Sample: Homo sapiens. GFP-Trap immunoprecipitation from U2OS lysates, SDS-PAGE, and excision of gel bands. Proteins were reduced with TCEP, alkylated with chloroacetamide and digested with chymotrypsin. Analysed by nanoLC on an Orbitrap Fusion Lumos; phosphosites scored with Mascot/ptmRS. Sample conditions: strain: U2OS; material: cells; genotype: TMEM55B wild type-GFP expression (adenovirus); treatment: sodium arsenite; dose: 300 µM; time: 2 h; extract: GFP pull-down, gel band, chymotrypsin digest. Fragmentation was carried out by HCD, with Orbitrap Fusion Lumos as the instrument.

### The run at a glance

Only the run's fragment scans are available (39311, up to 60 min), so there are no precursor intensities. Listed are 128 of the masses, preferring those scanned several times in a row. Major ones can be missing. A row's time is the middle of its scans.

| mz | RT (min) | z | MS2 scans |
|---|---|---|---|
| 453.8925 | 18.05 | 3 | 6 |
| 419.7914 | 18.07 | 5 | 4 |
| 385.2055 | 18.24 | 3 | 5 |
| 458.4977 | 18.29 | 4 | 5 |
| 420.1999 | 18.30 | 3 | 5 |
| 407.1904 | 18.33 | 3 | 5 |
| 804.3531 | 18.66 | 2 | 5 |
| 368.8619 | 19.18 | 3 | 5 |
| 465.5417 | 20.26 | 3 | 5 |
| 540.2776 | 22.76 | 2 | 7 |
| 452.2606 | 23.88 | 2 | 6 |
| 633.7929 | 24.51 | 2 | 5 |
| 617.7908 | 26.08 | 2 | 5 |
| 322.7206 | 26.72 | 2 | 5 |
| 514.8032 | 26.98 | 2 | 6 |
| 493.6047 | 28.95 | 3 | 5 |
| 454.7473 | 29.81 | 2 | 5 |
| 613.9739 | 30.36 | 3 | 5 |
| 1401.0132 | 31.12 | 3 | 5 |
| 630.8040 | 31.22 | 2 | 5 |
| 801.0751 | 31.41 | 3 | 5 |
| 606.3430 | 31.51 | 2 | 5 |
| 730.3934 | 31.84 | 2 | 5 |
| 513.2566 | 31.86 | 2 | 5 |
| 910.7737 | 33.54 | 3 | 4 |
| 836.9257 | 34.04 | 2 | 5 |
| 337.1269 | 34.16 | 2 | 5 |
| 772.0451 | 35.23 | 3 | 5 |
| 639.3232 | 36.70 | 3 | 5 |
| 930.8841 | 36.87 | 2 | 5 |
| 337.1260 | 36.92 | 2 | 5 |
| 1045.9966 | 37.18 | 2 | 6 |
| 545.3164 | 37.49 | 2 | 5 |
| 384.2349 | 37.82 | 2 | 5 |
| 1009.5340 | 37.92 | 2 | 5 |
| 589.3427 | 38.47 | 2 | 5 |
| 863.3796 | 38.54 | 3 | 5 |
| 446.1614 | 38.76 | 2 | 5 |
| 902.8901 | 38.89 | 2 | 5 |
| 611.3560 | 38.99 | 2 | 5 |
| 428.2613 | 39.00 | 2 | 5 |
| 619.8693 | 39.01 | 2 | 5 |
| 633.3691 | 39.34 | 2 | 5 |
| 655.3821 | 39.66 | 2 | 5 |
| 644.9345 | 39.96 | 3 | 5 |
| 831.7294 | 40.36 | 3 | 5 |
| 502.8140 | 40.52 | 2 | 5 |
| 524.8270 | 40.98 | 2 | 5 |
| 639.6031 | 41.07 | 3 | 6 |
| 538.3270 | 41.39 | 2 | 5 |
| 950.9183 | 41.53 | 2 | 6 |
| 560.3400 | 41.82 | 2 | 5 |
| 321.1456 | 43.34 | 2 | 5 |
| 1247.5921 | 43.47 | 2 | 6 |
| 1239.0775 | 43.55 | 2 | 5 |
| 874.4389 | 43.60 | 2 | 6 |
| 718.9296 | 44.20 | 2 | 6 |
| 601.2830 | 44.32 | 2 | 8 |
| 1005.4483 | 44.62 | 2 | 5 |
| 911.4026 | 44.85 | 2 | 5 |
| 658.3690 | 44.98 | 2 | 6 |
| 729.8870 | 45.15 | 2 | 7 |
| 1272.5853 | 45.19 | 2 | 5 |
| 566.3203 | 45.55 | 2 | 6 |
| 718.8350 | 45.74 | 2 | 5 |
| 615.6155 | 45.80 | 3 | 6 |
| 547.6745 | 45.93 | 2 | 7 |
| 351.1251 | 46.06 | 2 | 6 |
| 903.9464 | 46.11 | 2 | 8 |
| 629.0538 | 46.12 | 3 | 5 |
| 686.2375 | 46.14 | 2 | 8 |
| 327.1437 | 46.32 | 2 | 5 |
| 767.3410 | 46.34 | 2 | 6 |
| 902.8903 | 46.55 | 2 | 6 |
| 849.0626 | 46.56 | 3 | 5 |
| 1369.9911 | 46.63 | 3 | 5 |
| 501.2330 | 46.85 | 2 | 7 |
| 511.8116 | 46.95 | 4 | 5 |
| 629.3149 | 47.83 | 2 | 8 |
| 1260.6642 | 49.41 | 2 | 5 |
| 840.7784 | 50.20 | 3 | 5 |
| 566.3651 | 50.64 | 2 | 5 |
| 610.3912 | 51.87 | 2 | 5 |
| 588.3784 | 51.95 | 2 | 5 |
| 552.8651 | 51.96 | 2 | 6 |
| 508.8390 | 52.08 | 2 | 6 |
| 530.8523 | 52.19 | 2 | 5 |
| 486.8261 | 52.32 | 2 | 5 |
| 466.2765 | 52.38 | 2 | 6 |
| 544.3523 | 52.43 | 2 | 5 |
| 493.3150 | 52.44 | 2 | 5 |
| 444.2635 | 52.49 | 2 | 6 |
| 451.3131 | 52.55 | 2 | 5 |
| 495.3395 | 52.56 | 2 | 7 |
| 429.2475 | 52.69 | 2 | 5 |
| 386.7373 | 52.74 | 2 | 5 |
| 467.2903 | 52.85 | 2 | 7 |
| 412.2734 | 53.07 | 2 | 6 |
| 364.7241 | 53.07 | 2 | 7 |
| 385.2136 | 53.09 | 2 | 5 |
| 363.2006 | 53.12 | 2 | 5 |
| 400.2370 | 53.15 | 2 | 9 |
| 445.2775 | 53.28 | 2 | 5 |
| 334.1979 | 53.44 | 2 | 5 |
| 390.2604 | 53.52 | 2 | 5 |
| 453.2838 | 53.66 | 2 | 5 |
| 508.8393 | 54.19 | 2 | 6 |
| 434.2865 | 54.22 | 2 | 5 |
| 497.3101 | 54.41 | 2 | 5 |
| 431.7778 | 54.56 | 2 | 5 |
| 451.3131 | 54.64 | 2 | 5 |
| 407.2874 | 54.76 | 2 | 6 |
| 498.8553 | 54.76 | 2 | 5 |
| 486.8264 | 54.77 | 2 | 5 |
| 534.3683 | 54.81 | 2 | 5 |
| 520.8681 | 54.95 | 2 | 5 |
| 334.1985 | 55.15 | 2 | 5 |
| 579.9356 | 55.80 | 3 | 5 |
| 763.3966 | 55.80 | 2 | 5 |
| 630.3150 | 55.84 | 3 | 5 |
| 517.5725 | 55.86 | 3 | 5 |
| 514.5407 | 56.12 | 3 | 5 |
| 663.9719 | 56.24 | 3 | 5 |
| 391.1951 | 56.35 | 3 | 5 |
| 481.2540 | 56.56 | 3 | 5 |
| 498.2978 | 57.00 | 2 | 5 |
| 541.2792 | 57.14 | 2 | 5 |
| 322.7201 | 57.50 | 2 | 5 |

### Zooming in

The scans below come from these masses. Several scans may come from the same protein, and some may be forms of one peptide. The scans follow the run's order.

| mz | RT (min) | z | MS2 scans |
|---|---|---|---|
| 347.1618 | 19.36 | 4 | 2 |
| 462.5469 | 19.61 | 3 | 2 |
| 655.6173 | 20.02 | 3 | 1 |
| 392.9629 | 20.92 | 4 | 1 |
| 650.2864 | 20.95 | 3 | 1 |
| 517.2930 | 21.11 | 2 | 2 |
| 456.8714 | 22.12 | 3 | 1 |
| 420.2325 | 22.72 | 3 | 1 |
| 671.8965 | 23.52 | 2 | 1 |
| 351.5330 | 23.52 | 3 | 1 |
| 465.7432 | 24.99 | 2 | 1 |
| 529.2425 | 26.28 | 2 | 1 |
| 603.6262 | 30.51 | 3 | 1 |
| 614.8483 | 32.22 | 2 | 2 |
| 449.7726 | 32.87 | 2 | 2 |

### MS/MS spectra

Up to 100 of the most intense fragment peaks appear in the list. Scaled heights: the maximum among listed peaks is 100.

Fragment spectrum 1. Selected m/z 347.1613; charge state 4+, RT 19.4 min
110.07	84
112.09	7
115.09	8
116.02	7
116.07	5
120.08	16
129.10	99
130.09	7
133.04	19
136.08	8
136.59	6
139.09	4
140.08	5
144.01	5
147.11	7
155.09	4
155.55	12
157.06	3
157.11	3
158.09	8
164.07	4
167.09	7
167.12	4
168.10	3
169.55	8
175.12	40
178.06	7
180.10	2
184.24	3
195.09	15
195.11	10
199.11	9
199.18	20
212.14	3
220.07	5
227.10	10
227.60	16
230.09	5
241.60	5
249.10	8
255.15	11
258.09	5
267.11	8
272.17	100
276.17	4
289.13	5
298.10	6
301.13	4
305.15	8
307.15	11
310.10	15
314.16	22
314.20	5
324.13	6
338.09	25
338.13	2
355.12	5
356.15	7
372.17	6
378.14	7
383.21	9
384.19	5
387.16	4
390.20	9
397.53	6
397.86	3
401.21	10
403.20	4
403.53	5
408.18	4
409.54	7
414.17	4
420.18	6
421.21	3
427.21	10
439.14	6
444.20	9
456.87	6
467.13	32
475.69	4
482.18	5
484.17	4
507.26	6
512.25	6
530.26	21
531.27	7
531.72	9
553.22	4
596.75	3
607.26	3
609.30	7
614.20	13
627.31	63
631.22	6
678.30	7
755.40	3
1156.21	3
Annotation:
ion	m/z
y1	175.12
y2	272.17
y2^2+	136.59
y3	401.21
y4	530.26
y5	627.31
y5^2+	314.16
y6	755.40
y9^3+	390.20
b3	355.12
b3^2+	178.06
b4	484.17
b5	631.22
y1-18	157.11
y1-17	158.09
y2-17	255.15
y3-18	383.21
y3-17	384.19
y4-18	512.25
y5-18	609.30
y5-18^2+	305.15
y8-18^2+	507.26
b7-17^2+	420.18
a1	133.04
int(GH-28)	167.09
int(GH)	195.09
int(PE-28)	199.11
int(PE)	227.10
int(HE-18)	249.10
int(HE)	267.11
int(FK)	276.17
int(GHE)	324.13
int(PEE)	356.15
immonium H	110.07
immonium R-17	112.09
immonium F	120.08
Proposed sequence: C[Carbamidomethyl]GHEFKPEEPR
Probability correct: 0.99
Source protein: Serine/threonine-protein kinase 11-interacting protein (STK11IP, Q8N1F8)

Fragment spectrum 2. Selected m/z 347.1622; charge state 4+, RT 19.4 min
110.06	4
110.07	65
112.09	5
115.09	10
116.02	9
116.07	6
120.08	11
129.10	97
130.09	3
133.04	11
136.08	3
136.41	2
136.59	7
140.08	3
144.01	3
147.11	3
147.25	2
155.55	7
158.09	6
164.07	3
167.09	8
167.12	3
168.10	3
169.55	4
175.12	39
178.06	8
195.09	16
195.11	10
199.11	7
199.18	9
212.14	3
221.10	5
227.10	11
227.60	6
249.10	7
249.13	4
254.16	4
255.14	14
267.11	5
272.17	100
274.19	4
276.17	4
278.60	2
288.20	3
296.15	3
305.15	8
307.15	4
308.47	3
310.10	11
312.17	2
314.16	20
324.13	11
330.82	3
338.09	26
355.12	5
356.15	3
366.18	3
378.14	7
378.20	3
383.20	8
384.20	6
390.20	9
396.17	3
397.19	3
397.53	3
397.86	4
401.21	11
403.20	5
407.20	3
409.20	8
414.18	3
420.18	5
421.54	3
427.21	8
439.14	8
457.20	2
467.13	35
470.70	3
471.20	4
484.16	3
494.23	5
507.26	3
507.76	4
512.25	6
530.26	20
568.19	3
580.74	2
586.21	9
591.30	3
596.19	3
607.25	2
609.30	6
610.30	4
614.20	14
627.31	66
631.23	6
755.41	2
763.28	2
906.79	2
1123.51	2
The same precursor as scan 1 and at about the same time. Recurring here: that scan's y2, y2^2+, y3, y4, y5, y5^2+, y6 and y9^3+.
Annotation:
ion	m/z
y1	175.12
y2	272.17
y2^2+	136.59
y3	401.21
y4	530.26
y5	627.31
y5^2+	314.16
y6	755.41
y9^3+	390.20
y10^3+	409.20
b3	355.12
b3^2+	178.06
b4	484.16
b5	631.23
y1-17	158.09
y2-17	255.14
y3-18	383.20
y4-18	512.25
y5-18	609.30
y5-18^2+	305.15
y8-18^2+	507.26
b7-17^2+	420.18
a1	133.04
int(GH-28)	167.09
int(GH)	195.09
int(PE-28)	199.11
int(PE)	227.10
int(HE-18)	249.10
int(HE)	267.11
int(FK)	276.17
int(GHE)	324.13
int(PEE)	356.15
int(HEF-18)	396.17
int(HEF)	414.18
immonium H	110.07
immonium R-17	112.09
immonium F	120.08
y8-18^2+ isotope	507.76
Proposed sequence: C[Carbamidomethyl]GHEFKPEEPR
Probability correct: 0.99
Source protein: Serine/threonine-protein kinase 11-interacting protein (STK11IP, Q8N1F8)

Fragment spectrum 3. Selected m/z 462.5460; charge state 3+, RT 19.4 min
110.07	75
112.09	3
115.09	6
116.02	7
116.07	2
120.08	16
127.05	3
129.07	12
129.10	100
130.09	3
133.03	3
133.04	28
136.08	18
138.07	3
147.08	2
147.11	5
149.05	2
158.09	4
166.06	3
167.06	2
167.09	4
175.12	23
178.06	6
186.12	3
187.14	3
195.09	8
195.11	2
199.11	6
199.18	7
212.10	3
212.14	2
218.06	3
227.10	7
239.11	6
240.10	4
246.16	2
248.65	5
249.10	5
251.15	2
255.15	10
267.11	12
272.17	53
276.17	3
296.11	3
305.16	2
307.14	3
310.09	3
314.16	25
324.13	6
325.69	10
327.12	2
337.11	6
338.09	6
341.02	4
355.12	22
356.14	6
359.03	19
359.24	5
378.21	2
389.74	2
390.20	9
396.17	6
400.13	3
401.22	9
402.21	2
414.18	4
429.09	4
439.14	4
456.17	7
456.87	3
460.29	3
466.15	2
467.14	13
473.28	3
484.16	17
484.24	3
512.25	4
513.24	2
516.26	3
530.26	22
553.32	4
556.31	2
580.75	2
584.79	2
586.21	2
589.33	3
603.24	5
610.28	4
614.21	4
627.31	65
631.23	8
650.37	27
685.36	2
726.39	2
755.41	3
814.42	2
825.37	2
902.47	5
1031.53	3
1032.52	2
The same neutral mass as scan 1, at another charge and at about the same time. Recurring here: scan 1's y1, y2, y3, y4, y5, y5^2+, y6 and y9^3+.
Annotation:
ion	m/z
y1	175.12
y2	272.17
y3	401.22
y4	530.26
y5	627.31
y5^2+	314.16
y6	755.41
y6^2+	378.21
y7	902.47
y8^2+	516.26
y9^2+	584.79
y9^3+	390.20
b2	218.06
b3	355.12
b3^2+	178.06
b4	484.16
b5	631.23
y1-17	158.09
y2-17	255.15
y4-18	512.25
y5-17	610.28
y5-18^2+	305.16
b3-18	337.11
b4-18	466.15
a1	133.04
a3	327.12
a4	456.17
a5	603.24
p-17^3+	456.87
int(PE-28)	199.11
int(PE)	227.10
int(HE-28)	239.11
int(HE-18)	249.10
int(HE)	267.11
int(FK)	276.17
int(GHE)	324.13
int(HEF-18)	396.17
int(HEF)	414.18
int(KPEE)	484.24
immonium H	110.07
immonium R-17	112.09
immonium F	120.08
Proposed sequence: C[Carbamidomethyl]GHEFKPEEPR
Probability correct: 0.99
Source protein: Serine/threonine-protein kinase 11-interacting protein (STK11IP, Q8N1F8)

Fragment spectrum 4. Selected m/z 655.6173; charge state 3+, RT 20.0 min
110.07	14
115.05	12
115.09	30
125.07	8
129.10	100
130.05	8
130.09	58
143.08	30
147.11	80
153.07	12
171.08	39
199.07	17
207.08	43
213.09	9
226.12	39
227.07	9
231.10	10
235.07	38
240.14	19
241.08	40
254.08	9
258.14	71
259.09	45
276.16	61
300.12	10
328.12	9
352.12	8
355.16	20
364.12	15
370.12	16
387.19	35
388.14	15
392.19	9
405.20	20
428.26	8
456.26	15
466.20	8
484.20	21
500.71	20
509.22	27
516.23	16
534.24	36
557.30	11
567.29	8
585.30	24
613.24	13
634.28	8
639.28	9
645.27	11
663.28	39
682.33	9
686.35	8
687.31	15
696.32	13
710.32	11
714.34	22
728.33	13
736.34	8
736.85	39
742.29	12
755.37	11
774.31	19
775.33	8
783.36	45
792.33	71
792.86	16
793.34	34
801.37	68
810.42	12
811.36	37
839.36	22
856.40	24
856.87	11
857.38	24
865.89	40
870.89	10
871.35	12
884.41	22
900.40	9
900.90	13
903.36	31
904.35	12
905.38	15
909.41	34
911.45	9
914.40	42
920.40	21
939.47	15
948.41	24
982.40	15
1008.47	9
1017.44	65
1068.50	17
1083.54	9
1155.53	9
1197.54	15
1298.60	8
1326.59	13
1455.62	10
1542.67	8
Annotation:
ion	m/z
y1	147.11
y2	276.16
y3	405.20
y4	534.24
y5	663.28
y6	792.33
y8	1017.44
y8^2+	509.22
y11^2+	687.31
y12^2+	736.85
y13^2+	801.37
y14^2+	865.89
y15^2+	909.41
b2	235.07
b3	364.12
b8	948.41
y1-18	129.10
y1-17	130.09
y2-18	258.14
y3-18	387.19
y4-18	516.23
y5-18	645.27
y7-17	903.36
y8-17^2+	500.71
y12-17^2+	728.33
y13-17^2+	792.86
y14-17^2+	857.38
y15-18^2+	900.40
y15-17^2+	900.90
b2-64	171.08
b3-64	300.12
b7-64	755.37
b8-64	884.41
b8-17^2+	466.20
a2	207.08
p-64^3+	634.28
int(PQ)	226.12
int(EE-28)	231.10
int(EE-18)	241.08
int(EE)	259.09
int(EPQ)	355.16
int(EEE-18)	370.12
int(EEE)	388.14
int(EVRA)	456.26
int(EPQE)	484.20
int(PQEEE)	613.24
int(PQEEEE)	742.29
Proposed sequence: M[Oxidation]SEEVRAEPQEEEEEK
Probability correct: 0.99
Source protein: Serine/threonine-protein kinase 11-interacting protein (STK11IP, Q8N1F8)

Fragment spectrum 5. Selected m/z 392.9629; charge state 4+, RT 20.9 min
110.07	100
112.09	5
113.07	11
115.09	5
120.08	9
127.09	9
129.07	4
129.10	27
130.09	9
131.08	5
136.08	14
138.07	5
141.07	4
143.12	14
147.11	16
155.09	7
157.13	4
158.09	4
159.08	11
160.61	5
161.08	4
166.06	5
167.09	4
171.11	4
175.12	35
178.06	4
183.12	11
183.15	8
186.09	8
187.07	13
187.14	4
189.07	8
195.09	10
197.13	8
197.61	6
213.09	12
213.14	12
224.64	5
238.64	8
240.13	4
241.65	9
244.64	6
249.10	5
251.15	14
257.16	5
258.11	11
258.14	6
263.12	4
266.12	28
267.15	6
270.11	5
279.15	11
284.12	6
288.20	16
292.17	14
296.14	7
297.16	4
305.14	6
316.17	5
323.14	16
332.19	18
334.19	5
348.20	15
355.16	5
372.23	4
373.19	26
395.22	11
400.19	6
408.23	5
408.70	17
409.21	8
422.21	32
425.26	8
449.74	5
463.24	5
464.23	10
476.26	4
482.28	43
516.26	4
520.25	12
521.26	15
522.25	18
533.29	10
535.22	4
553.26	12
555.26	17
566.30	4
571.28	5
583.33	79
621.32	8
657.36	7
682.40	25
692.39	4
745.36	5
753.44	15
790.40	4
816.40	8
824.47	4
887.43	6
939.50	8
Annotation:
ion	m/z
y1	175.12
y2	288.20
y3	425.26
y3^2+	213.14
y4	482.28
y4^2+	241.65
y5	583.33
y5^2+	292.17
y6	682.40
y7	753.44
y8	824.47
y9	939.50
b3	348.20
b4	476.26
b4^2+	238.64
b5	533.29
b5^2+	267.15
b7	745.36
b7^2+	373.19
b8	816.40
b8^2+	408.70
b9	887.43
y1-17	158.09
y3-17	408.23
y5-17	566.30
b5-17	516.26
b5-18^2+	258.14
b8-17^2+	400.19
a2	183.15
int(TG-28)	131.08
int(TG-18)	141.07
int(AV-28)	143.12
int(TG)	159.08
int(GH-28)	167.09
int(AV)	171.11
int(QG)	186.09
int(DA)	187.07
int(GH)	195.09
int(PD)	213.09
int(IH)	251.15
int(DAA)	258.11
int(HQ)	266.12
int(GPD)	270.11
int(PDA)	284.12
int(TGH)	296.14
int(HQG)	323.14
int(PDAA)	355.16
immonium H	110.07
immonium R-17	112.09
Proposed sequence: PIHQGPDAAVTGHIR
Probability correct: 0.90
Source protein: Coatomer subunit beta (COPB1, P53618)

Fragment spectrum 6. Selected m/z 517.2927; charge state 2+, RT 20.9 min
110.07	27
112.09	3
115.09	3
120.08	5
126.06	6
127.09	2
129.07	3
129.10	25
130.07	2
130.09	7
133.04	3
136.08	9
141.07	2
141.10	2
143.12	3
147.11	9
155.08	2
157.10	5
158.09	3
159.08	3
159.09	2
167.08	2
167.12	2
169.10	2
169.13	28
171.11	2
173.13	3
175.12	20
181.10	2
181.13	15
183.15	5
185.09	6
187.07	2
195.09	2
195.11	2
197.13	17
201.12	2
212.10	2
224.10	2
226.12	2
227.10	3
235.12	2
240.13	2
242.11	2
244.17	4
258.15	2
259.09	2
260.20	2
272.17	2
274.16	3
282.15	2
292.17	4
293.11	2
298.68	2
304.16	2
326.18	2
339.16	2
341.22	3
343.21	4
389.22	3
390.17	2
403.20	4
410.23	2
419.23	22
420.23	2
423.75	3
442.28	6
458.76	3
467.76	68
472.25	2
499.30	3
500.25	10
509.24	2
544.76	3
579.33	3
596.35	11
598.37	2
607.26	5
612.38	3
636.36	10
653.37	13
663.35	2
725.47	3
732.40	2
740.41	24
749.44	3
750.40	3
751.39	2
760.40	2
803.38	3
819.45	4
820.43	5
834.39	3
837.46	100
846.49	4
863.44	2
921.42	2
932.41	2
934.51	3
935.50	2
Annotation:
ion	m/z
y1	175.12
y4	442.28
y5	499.30
y6	596.35
y6^2+	298.68
y7	653.37
y8	740.41
y9	837.46
y9^2+	419.23
y10	934.51
y10^2+	467.76
b2	197.13
b9	760.40
y1-17	158.09
y6-17	579.33
y9-18	819.45
y9-17	820.43
y9-18^2+	410.23
y10-18^2+	458.76
b5-18	420.23
a2	169.13
a9	732.40
int(GP-28)	127.09
int(PA-28)	141.10
int(AV-28)	143.12
int(GP)	155.08
int(PS-28)	157.10
int(PS-18)	167.08
int(PP-28)	167.12
int(PA)	169.10
int(AV)	171.11
int(PS)	185.09
int(PP)	195.11
int(GPG)	212.10
int(PSG-18)	224.10
int(GPA)	226.12
int(PSG)	242.11
int(PPS)	282.15
int(PPSG)	339.16
immonium R-17	112.09
Proposed sequence: VPPSGPGPAVR
Probability correct: 0.99
Source protein: Serine/threonine-protein kinase 11-interacting protein (STK11IP, Q8N1F8)

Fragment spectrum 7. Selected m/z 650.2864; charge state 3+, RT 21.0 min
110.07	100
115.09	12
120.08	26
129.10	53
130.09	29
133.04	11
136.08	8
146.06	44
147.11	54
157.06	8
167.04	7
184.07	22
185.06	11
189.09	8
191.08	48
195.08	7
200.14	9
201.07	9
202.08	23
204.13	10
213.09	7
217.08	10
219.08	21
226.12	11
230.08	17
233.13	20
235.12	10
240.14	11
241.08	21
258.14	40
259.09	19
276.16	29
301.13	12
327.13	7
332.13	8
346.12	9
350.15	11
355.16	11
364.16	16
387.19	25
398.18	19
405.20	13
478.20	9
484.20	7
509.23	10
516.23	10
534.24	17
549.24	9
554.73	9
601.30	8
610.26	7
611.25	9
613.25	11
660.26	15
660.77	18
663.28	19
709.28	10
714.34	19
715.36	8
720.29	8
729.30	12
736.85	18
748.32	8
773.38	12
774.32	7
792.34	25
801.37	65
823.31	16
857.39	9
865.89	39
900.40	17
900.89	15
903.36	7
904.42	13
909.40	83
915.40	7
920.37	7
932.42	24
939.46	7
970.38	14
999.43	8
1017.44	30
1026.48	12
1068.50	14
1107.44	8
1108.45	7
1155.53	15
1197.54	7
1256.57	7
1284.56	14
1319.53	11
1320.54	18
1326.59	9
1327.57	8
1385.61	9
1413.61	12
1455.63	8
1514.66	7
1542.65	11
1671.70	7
Relative to scan 4, the neutral mass is about 15.99 Da lighter. The peaks in common include scan 4's y4, y5, y8, y8^2+, y12^2+, y13^2+, y14^2+ and y15^2+. Shifted by that mass: scan 4's b2 to 219.08, b8 to 932.42.
Annotation:
ion	m/z
y1	147.11
y2	276.16
y3	405.20
y4	534.24
y5	663.28
y7	920.37
y8	1017.44
y8^2+	509.23
y12^2+	736.85
y13^2+	801.37
y14^2+	865.89
y15^2+	909.40
b2	219.08
b8	932.42
y1-18	129.10
y1-17	130.09
y2-18	258.14
y3-18	387.19
y4-18	516.23
y6-18	774.32
y7-17	903.36
y8-18	999.43
y15-18^2+	900.40
y15-17^2+	900.89
b2-18	201.07
a2	191.08
a8	904.42
int(SE-28)	189.09
int(SE)	217.08
int(PQ)	226.12
int(EE-18)	241.08
int(EE)	259.09
int(SEE)	346.12
int(EPQ)	355.16
int(EPQE)	484.20
int(PQEEE)	613.25
Proposed sequence: MSEEVRAEPQEEEEEK
Probability correct: 0.99
Source protein: Serine/threonine-protein kinase 11-interacting protein (STK11IP, Q8N1F8)
Probably co-isolated: NDPYHPDHFNC[Carbamidomethyl]ANC[Carbamidomethyl]GK, charge 3, m/z 649.26; its peaks: y2 204.13, b2 230.08, b3 327.13, y3 364.16, y4 478.20, y5 549.24, y6 709.28, y8 970.38, y11 1319.53

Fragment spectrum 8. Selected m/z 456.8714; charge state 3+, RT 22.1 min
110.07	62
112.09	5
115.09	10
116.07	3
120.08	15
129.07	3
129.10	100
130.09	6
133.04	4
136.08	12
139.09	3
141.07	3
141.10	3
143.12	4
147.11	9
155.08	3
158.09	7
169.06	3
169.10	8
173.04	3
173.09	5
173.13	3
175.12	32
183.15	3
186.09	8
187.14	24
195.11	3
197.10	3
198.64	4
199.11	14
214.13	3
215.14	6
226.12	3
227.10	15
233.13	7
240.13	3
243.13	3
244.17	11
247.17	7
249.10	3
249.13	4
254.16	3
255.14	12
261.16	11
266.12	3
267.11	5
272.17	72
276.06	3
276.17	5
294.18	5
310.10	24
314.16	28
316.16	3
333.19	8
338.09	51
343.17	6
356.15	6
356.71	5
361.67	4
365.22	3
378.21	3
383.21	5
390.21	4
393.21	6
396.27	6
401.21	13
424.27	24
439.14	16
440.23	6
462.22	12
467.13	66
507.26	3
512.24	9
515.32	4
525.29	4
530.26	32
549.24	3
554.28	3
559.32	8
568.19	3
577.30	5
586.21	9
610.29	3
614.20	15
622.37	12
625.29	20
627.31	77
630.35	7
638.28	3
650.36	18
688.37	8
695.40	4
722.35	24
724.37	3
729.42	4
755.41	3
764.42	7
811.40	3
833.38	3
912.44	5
Compared with scan 1, the neutral mass is about 17.02 Da lighter. Recurring here: scan 1's y1, y2, y3, y4, y5, y5^2+ and y6. Moved by the same mass: that scan's b3 to 338.09, b4 to 467.13, b5 to 614.20.
Annotation:
ion	m/z
y1	175.12
y2	272.17
y3	401.21
y4	530.26
y5	627.31
y5^2+	314.16
y6	755.41
y6^2+	378.21
b3	338.09
b4	467.13
b5	614.20
y1-17	158.09
y2-18	254.16
y2-17	255.14
y3-18	383.21
y4-18	512.24
y5-17	610.29
y8-18^2+	507.26
a2	173.04
a3	310.10
a4	439.14
a5	586.21
int(PE-28)	199.11
int(PE)	227.10
int(HE)	267.11
int(FK)	276.17
int(PEE)	356.15
immonium H	110.07
immonium R-17	112.09
immonium F	120.08
Proposed sequence: C[Pyro-carbamidomethyl]GHEFKPEEPR
Probability correct: 0.70
Source protein: Serine/threonine-protein kinase 11-interacting protein (STK11IP, Q8N1F8), if the peptide is right

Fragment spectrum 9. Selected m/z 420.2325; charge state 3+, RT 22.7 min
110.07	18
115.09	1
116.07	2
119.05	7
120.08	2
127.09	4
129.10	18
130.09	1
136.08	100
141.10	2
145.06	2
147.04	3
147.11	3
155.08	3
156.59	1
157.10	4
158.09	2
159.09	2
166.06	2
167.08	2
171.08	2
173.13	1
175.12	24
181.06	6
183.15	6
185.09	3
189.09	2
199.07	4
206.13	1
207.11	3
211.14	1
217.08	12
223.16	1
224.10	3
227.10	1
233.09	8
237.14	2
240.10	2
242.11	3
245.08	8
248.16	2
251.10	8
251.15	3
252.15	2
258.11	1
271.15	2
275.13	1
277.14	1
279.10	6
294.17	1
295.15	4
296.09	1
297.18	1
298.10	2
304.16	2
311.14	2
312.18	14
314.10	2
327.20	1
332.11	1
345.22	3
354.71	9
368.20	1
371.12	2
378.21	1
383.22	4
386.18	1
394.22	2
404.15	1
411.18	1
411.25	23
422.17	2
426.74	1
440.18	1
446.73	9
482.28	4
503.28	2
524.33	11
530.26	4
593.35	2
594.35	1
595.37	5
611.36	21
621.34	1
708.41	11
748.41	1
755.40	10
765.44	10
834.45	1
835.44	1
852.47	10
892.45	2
Annotation:
ion	m/z
y1	175.12
y3	345.22
y4	482.28
y5	595.37
y6	755.40
y6^2+	378.21
y7	892.45
y7^2+	446.73
y8^2+	503.28
y9^3+	368.20
b2	157.10
y1-17	158.09
a2	129.10
immonium H	110.07
Proposed sequence: GVPLHC[Carbamidomethyl]LHGLR
Probability correct: 0.99
Source protein: Serine/threonine-protein kinase 11-interacting protein (STK11IP, Q8N1F8)

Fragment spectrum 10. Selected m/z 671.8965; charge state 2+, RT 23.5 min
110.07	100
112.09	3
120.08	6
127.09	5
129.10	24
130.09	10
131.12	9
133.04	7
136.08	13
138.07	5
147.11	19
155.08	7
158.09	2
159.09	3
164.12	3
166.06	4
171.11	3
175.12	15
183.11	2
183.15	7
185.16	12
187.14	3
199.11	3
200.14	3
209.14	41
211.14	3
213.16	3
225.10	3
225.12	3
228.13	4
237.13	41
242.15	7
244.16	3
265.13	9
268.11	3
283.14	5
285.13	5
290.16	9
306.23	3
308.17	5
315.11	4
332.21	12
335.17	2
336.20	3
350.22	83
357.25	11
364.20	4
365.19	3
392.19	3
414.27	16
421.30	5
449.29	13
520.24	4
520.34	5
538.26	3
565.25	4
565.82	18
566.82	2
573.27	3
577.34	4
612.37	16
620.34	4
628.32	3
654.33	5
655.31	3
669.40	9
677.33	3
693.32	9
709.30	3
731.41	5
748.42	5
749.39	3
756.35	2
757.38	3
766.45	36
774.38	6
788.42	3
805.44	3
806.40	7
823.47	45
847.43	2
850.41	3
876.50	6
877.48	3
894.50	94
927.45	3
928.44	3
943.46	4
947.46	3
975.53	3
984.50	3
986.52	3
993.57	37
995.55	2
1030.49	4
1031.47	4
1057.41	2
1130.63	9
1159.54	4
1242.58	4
Annotation:
ion	m/z
y1	147.11
y3	357.25
y4	414.27
y6	612.37
y7	669.40
y8	766.45
y9	823.47
y10	894.50
y11	993.57
y12	1130.63
y12^2+	565.82
b2	213.16
b3	350.22
b4	449.29
b8	731.41
y1-18	129.10
y1-17	130.09
y10-18	876.50
y10-17	877.48
b3-18	332.21
a2	185.16
a4	421.30
int(GP-28)	127.09
int(GP)	155.08
int(VA)	171.11
int(PI-28)	183.15
int(PT)	199.11
int(VH-28)	209.14
int(PI)	211.14
int(VAG)	228.13
int(VH)	237.13
int(HVA)	308.17
int(VHV)	336.20
int(HVAG)	365.19
immonium H	110.07
Proposed sequence: LVHVAGPGPTGPIK
Probability correct: 0.99
Source protein: Serine/threonine-protein kinase 11-interacting protein (STK11IP, Q8N1F8)
Probably co-isolated: LQQVLQM[Oxidation]ESHIQSTSDR, charge 3, m/z 672.67; its peaks: y1 175.12, b2 242.15, y6 693.32, y7 806.40, y8 943.46, y9 1030.49

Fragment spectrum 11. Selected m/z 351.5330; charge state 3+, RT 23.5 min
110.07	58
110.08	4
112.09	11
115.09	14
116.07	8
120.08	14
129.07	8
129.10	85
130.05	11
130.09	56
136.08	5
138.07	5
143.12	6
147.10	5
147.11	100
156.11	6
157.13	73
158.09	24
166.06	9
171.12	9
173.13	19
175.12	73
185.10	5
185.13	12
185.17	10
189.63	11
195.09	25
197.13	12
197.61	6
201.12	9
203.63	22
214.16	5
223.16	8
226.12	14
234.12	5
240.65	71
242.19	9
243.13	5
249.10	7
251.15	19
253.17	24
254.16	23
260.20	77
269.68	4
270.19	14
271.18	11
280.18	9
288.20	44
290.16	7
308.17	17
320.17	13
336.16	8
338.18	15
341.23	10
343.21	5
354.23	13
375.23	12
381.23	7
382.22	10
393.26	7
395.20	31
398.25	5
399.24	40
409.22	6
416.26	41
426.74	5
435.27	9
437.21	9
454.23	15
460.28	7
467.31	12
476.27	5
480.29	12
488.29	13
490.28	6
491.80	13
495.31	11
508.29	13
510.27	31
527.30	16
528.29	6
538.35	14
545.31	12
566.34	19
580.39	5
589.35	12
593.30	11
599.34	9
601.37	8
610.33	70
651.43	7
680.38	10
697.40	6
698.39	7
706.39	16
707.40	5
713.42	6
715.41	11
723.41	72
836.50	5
Annotation:
ion	m/z
y1	175.12
y2	288.20
y3	416.26
y4	545.31
y6	715.41
y7^2+	426.74
b2	201.12
b3	338.18
b4	395.20
b5	508.29
y1-17	158.09
y2-18	270.19
y2-17	271.18
y3-18	398.25
y3-17	399.24
y4-18	527.30
y6-18	697.40
y6-17	698.39
b3-18	320.17
b5-18	490.28
a2	173.13
a5	480.29
immonium H	110.07
immonium R-17	112.09
Proposed sequence: SLHGLEQLR
Probability correct: 0.99
Source protein: Serine/threonine-protein kinase 11-interacting protein (STK11IP, Q8N1F8)
Probably co-isolated: AIRPQIDLK, charge 3, m/z 351.89; its peaks: y1 147.11, b2 185.13, y2 260.20, b3 341.23, y3 375.23, b5 566.34, y6 713.42

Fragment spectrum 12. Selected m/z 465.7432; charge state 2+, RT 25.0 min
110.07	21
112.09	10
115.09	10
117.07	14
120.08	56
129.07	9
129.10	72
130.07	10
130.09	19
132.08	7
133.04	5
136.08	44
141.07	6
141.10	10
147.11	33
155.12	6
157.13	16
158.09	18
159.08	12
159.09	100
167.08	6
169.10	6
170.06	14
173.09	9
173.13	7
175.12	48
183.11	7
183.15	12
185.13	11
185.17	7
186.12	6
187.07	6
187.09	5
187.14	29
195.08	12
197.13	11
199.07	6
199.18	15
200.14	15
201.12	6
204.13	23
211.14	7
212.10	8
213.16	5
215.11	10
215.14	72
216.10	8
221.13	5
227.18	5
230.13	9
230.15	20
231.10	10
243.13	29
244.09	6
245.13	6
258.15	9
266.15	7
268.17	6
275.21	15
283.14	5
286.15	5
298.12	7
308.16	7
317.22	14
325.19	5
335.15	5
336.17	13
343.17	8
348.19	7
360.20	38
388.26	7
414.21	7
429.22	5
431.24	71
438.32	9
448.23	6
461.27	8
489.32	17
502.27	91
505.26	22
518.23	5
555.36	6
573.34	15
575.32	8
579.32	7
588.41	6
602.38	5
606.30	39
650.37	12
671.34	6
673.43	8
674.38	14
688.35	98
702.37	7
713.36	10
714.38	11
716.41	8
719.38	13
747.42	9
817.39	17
Annotation:
ion	m/z
y1	175.12
y4	360.20
y5	431.24
y6	502.27
y7	688.35
y8	817.39
b2	243.13
y1-17	158.09
y2-17	215.11
y3-17	286.15
y4-17	343.17
y5-17	414.21
y7-17^2+	336.17
a2	215.14
immonium R-17	112.09
immonium W	159.09
Proposed sequence: LEWAAGAGR
Probability correct: 0.99
Source protein: Serine/threonine-protein kinase 11-interacting protein (STK11IP, Q8N1F8)
Probably co-isolated: EEALTALGK, charge 2, m/z 466.26; its peaks: y1 147.11, y2 204.13, y3 317.22, y4 388.26, y6 602.38, y7 673.43

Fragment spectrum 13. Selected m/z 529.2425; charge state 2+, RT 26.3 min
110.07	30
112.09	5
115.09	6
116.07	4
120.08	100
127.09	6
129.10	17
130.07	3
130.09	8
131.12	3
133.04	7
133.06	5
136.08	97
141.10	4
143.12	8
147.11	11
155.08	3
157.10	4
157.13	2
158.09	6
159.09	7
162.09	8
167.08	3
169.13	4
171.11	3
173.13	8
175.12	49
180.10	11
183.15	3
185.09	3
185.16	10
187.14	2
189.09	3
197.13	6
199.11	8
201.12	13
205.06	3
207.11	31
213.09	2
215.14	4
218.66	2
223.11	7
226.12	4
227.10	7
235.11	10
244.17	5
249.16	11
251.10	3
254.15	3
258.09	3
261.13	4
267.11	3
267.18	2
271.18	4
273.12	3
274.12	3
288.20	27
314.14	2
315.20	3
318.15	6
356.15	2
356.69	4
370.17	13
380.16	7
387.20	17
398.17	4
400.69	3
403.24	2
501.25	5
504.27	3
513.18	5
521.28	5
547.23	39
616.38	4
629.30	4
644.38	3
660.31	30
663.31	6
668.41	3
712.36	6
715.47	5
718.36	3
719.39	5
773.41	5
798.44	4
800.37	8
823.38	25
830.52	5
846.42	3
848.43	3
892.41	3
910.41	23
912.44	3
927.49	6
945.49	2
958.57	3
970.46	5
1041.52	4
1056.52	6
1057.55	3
Annotation:
ion	m/z
y1	175.12
y3	387.20
y4	547.23
y4^2+	274.12
y5	660.31
y6	823.38
y7	910.41
b2	235.11
y1-17	158.09
y2-17	273.12
b3-18	380.16
a2	207.11
a3	370.17
int(PD-28)	185.09
int(PD)	213.09
int(SY-28)	223.11
int(SY)	251.10
int(C[Carbamidomethyl]P)	258.09
immonium R-17	112.09
immonium F	120.08
immonium C(cam)	133.04
immonium Y	136.08
Proposed sequence: FSYIC[Carbamidomethyl]PDR
Probability correct: 0.99
Source protein: Serine/threonine-protein kinase 11-interacting protein (STK11IP, Q8N1F8)

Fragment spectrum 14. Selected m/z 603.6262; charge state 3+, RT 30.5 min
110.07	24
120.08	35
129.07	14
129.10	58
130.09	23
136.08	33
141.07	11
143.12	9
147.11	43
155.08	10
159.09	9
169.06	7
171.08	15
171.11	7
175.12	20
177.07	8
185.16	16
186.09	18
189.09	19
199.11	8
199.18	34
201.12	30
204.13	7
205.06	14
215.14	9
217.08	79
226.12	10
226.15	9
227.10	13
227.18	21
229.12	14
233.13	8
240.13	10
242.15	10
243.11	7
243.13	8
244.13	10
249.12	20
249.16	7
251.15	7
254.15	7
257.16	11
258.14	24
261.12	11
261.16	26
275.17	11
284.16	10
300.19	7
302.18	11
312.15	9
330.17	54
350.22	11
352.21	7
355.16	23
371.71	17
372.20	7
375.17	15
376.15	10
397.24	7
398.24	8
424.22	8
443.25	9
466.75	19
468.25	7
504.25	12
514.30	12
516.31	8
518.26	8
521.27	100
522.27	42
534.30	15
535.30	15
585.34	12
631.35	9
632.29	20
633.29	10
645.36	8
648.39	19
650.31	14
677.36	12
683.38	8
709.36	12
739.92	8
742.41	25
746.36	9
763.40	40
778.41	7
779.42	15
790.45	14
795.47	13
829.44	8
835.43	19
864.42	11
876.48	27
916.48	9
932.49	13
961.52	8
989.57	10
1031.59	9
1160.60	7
Annotation:
ion	m/z
y1	147.11
y2	275.17
y8	1031.59
y9	1160.60
y12^2+	746.36
b2	205.06
y1-18	129.10
y1-17	130.09
y2-18	257.16
y2-17	258.14
b2-64	141.07
b3-64	254.15
a2	177.07
immonium F	120.08
immonium W	159.09
Proposed sequence: M[Oxidation]GLDSEEGWRPLFQK
Probability correct: 0.90
Source protein: Serine/threonine-protein kinase 11-interacting protein (STK11IP, Q8N1F8)
Probably co-isolated: TDLLLEPYNK, charge 2, m/z 603.32; its peaks: b2 217.08, y2 261.16, b3 330.17, y3 424.22, b4 443.25, y4 521.27, y6 763.40, y7 876.48, y8 989.57

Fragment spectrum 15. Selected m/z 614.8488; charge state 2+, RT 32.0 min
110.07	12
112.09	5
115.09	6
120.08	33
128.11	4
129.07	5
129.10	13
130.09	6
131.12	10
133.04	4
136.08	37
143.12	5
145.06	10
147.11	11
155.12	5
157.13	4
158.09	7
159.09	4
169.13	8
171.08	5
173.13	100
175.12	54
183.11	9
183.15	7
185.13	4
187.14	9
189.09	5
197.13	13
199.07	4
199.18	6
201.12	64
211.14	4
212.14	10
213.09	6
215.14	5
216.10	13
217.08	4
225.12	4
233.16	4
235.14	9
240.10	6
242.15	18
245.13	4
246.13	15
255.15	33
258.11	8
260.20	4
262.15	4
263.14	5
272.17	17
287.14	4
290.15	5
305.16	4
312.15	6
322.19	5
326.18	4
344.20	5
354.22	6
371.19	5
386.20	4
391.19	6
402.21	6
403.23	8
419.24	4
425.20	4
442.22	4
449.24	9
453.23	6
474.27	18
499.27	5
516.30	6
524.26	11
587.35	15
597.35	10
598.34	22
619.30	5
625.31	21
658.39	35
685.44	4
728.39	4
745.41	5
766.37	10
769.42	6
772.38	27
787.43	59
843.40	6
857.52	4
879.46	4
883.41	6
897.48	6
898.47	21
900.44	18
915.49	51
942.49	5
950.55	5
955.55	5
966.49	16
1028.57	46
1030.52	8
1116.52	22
Annotation:
ion	m/z
y1	175.12
y2	290.15
y3	403.23
y4	474.27
y5	587.35
y6	658.39
y7	787.43
y8	915.49
y9	1028.57
b2	201.12
y1-17	158.09
y3-17	386.20
y7-18	769.42
y8-18	897.48
y8-17	898.47
y8-18^2+	449.24
b2-18	183.11
b6-17	625.31
a2	173.13
int(AL-28)	157.13
int(AL)	185.13
int(QE-18)	240.10
int(IQ)	242.15
int(QE)	258.11
int(IQE)	371.19
immonium R-17	112.09
Proposed sequence: TVIQEALALDR
Probability correct: 0.99
Source protein: Serine/threonine-protein kinase 11-interacting protein (STK11IP, Q8N1F8)

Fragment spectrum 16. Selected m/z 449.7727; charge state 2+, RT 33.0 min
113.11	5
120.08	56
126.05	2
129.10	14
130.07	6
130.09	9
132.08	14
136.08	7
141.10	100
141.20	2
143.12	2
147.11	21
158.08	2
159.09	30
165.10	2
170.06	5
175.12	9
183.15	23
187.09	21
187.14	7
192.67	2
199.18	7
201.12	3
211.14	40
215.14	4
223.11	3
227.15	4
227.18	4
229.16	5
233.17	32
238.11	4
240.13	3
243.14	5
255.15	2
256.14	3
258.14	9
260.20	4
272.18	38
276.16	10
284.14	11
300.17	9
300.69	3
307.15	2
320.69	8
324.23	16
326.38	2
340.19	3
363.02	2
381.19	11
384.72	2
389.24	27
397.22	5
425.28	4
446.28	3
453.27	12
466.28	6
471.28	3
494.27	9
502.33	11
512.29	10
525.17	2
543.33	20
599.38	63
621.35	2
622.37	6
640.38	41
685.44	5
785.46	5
Annotation:
ion	m/z
y1	147.11
y2	276.16
y3	389.24
y4	502.33
y5	599.38
y6	785.46
b2	300.17
b3	397.22
y1-18	129.10
y1-17	130.09
y2-18	258.14
y6-17^2+	384.72
a2	272.18
int(PLL)	324.23
int(PLLE)	453.27
immonium W	159.09
Proposed sequence: LWPLLEK
Probability correct: 0.85
Next best: LWPLIEK (confidence 0.15)
Source protein: Serine/threonine-protein kinase 11-interacting protein (STK11IP, Q8N1F8) (or a close relative)

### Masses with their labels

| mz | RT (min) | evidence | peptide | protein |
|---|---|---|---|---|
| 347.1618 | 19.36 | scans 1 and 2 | C[Carbamidomethyl]GHEFKPEEPR | STK11IP |
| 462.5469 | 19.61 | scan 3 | C[Carbamidomethyl]GHEFKPEEPR | STK11IP |
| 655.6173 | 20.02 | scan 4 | M[Oxidation]SEEVRAEPQEEEEEK | STK11IP |
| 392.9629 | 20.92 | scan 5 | PIHQGPDAAVTGHIR | COPB1 |
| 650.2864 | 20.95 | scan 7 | MSEEVRAEPQEEEEEK | STK11IP |
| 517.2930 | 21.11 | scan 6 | VPPSGPGPAVR | STK11IP |
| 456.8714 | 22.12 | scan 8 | C[Pyro-carbamidomethyl]GHEFKPEEPR (uncertain) | STK11IP, if the peptide is right |
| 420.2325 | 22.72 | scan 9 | GVPLHC[Carbamidomethyl]LHGLR | STK11IP |
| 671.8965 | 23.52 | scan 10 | LVHVAGPGPTGPIK | STK11IP |
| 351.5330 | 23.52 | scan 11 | SLHGLEQLR | STK11IP |
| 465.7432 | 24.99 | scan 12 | LEWAAGAGR | STK11IP |
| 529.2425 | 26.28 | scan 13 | FSYIC[Carbamidomethyl]PDR | STK11IP |
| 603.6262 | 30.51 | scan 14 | M[Oxidation]GLDSEEGWRPLFQK | STK11IP |
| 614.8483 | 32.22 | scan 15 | TVIQEALALDR | STK11IP |
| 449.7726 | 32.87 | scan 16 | LWPLLEK | STK11IP (or a close relative) |

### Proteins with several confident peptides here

- Scans 1, 2, 3, 4, 6, 7, 9, 10, 11, 12, 13, 14, 15 and 16: 11 peptides of Serine/threonine-protein kinase 11-interacting protein (STK11IP, Q8N1F8). These scans cover residues 90-103, 117-127, 246-254, 486-501, 618-625, 675-700, 878-886, 932-938, 999-1009 and 1078-1088 of its 1088 residues. 1 of the peptides could also come from a close relative. Scan 8 may belong here too.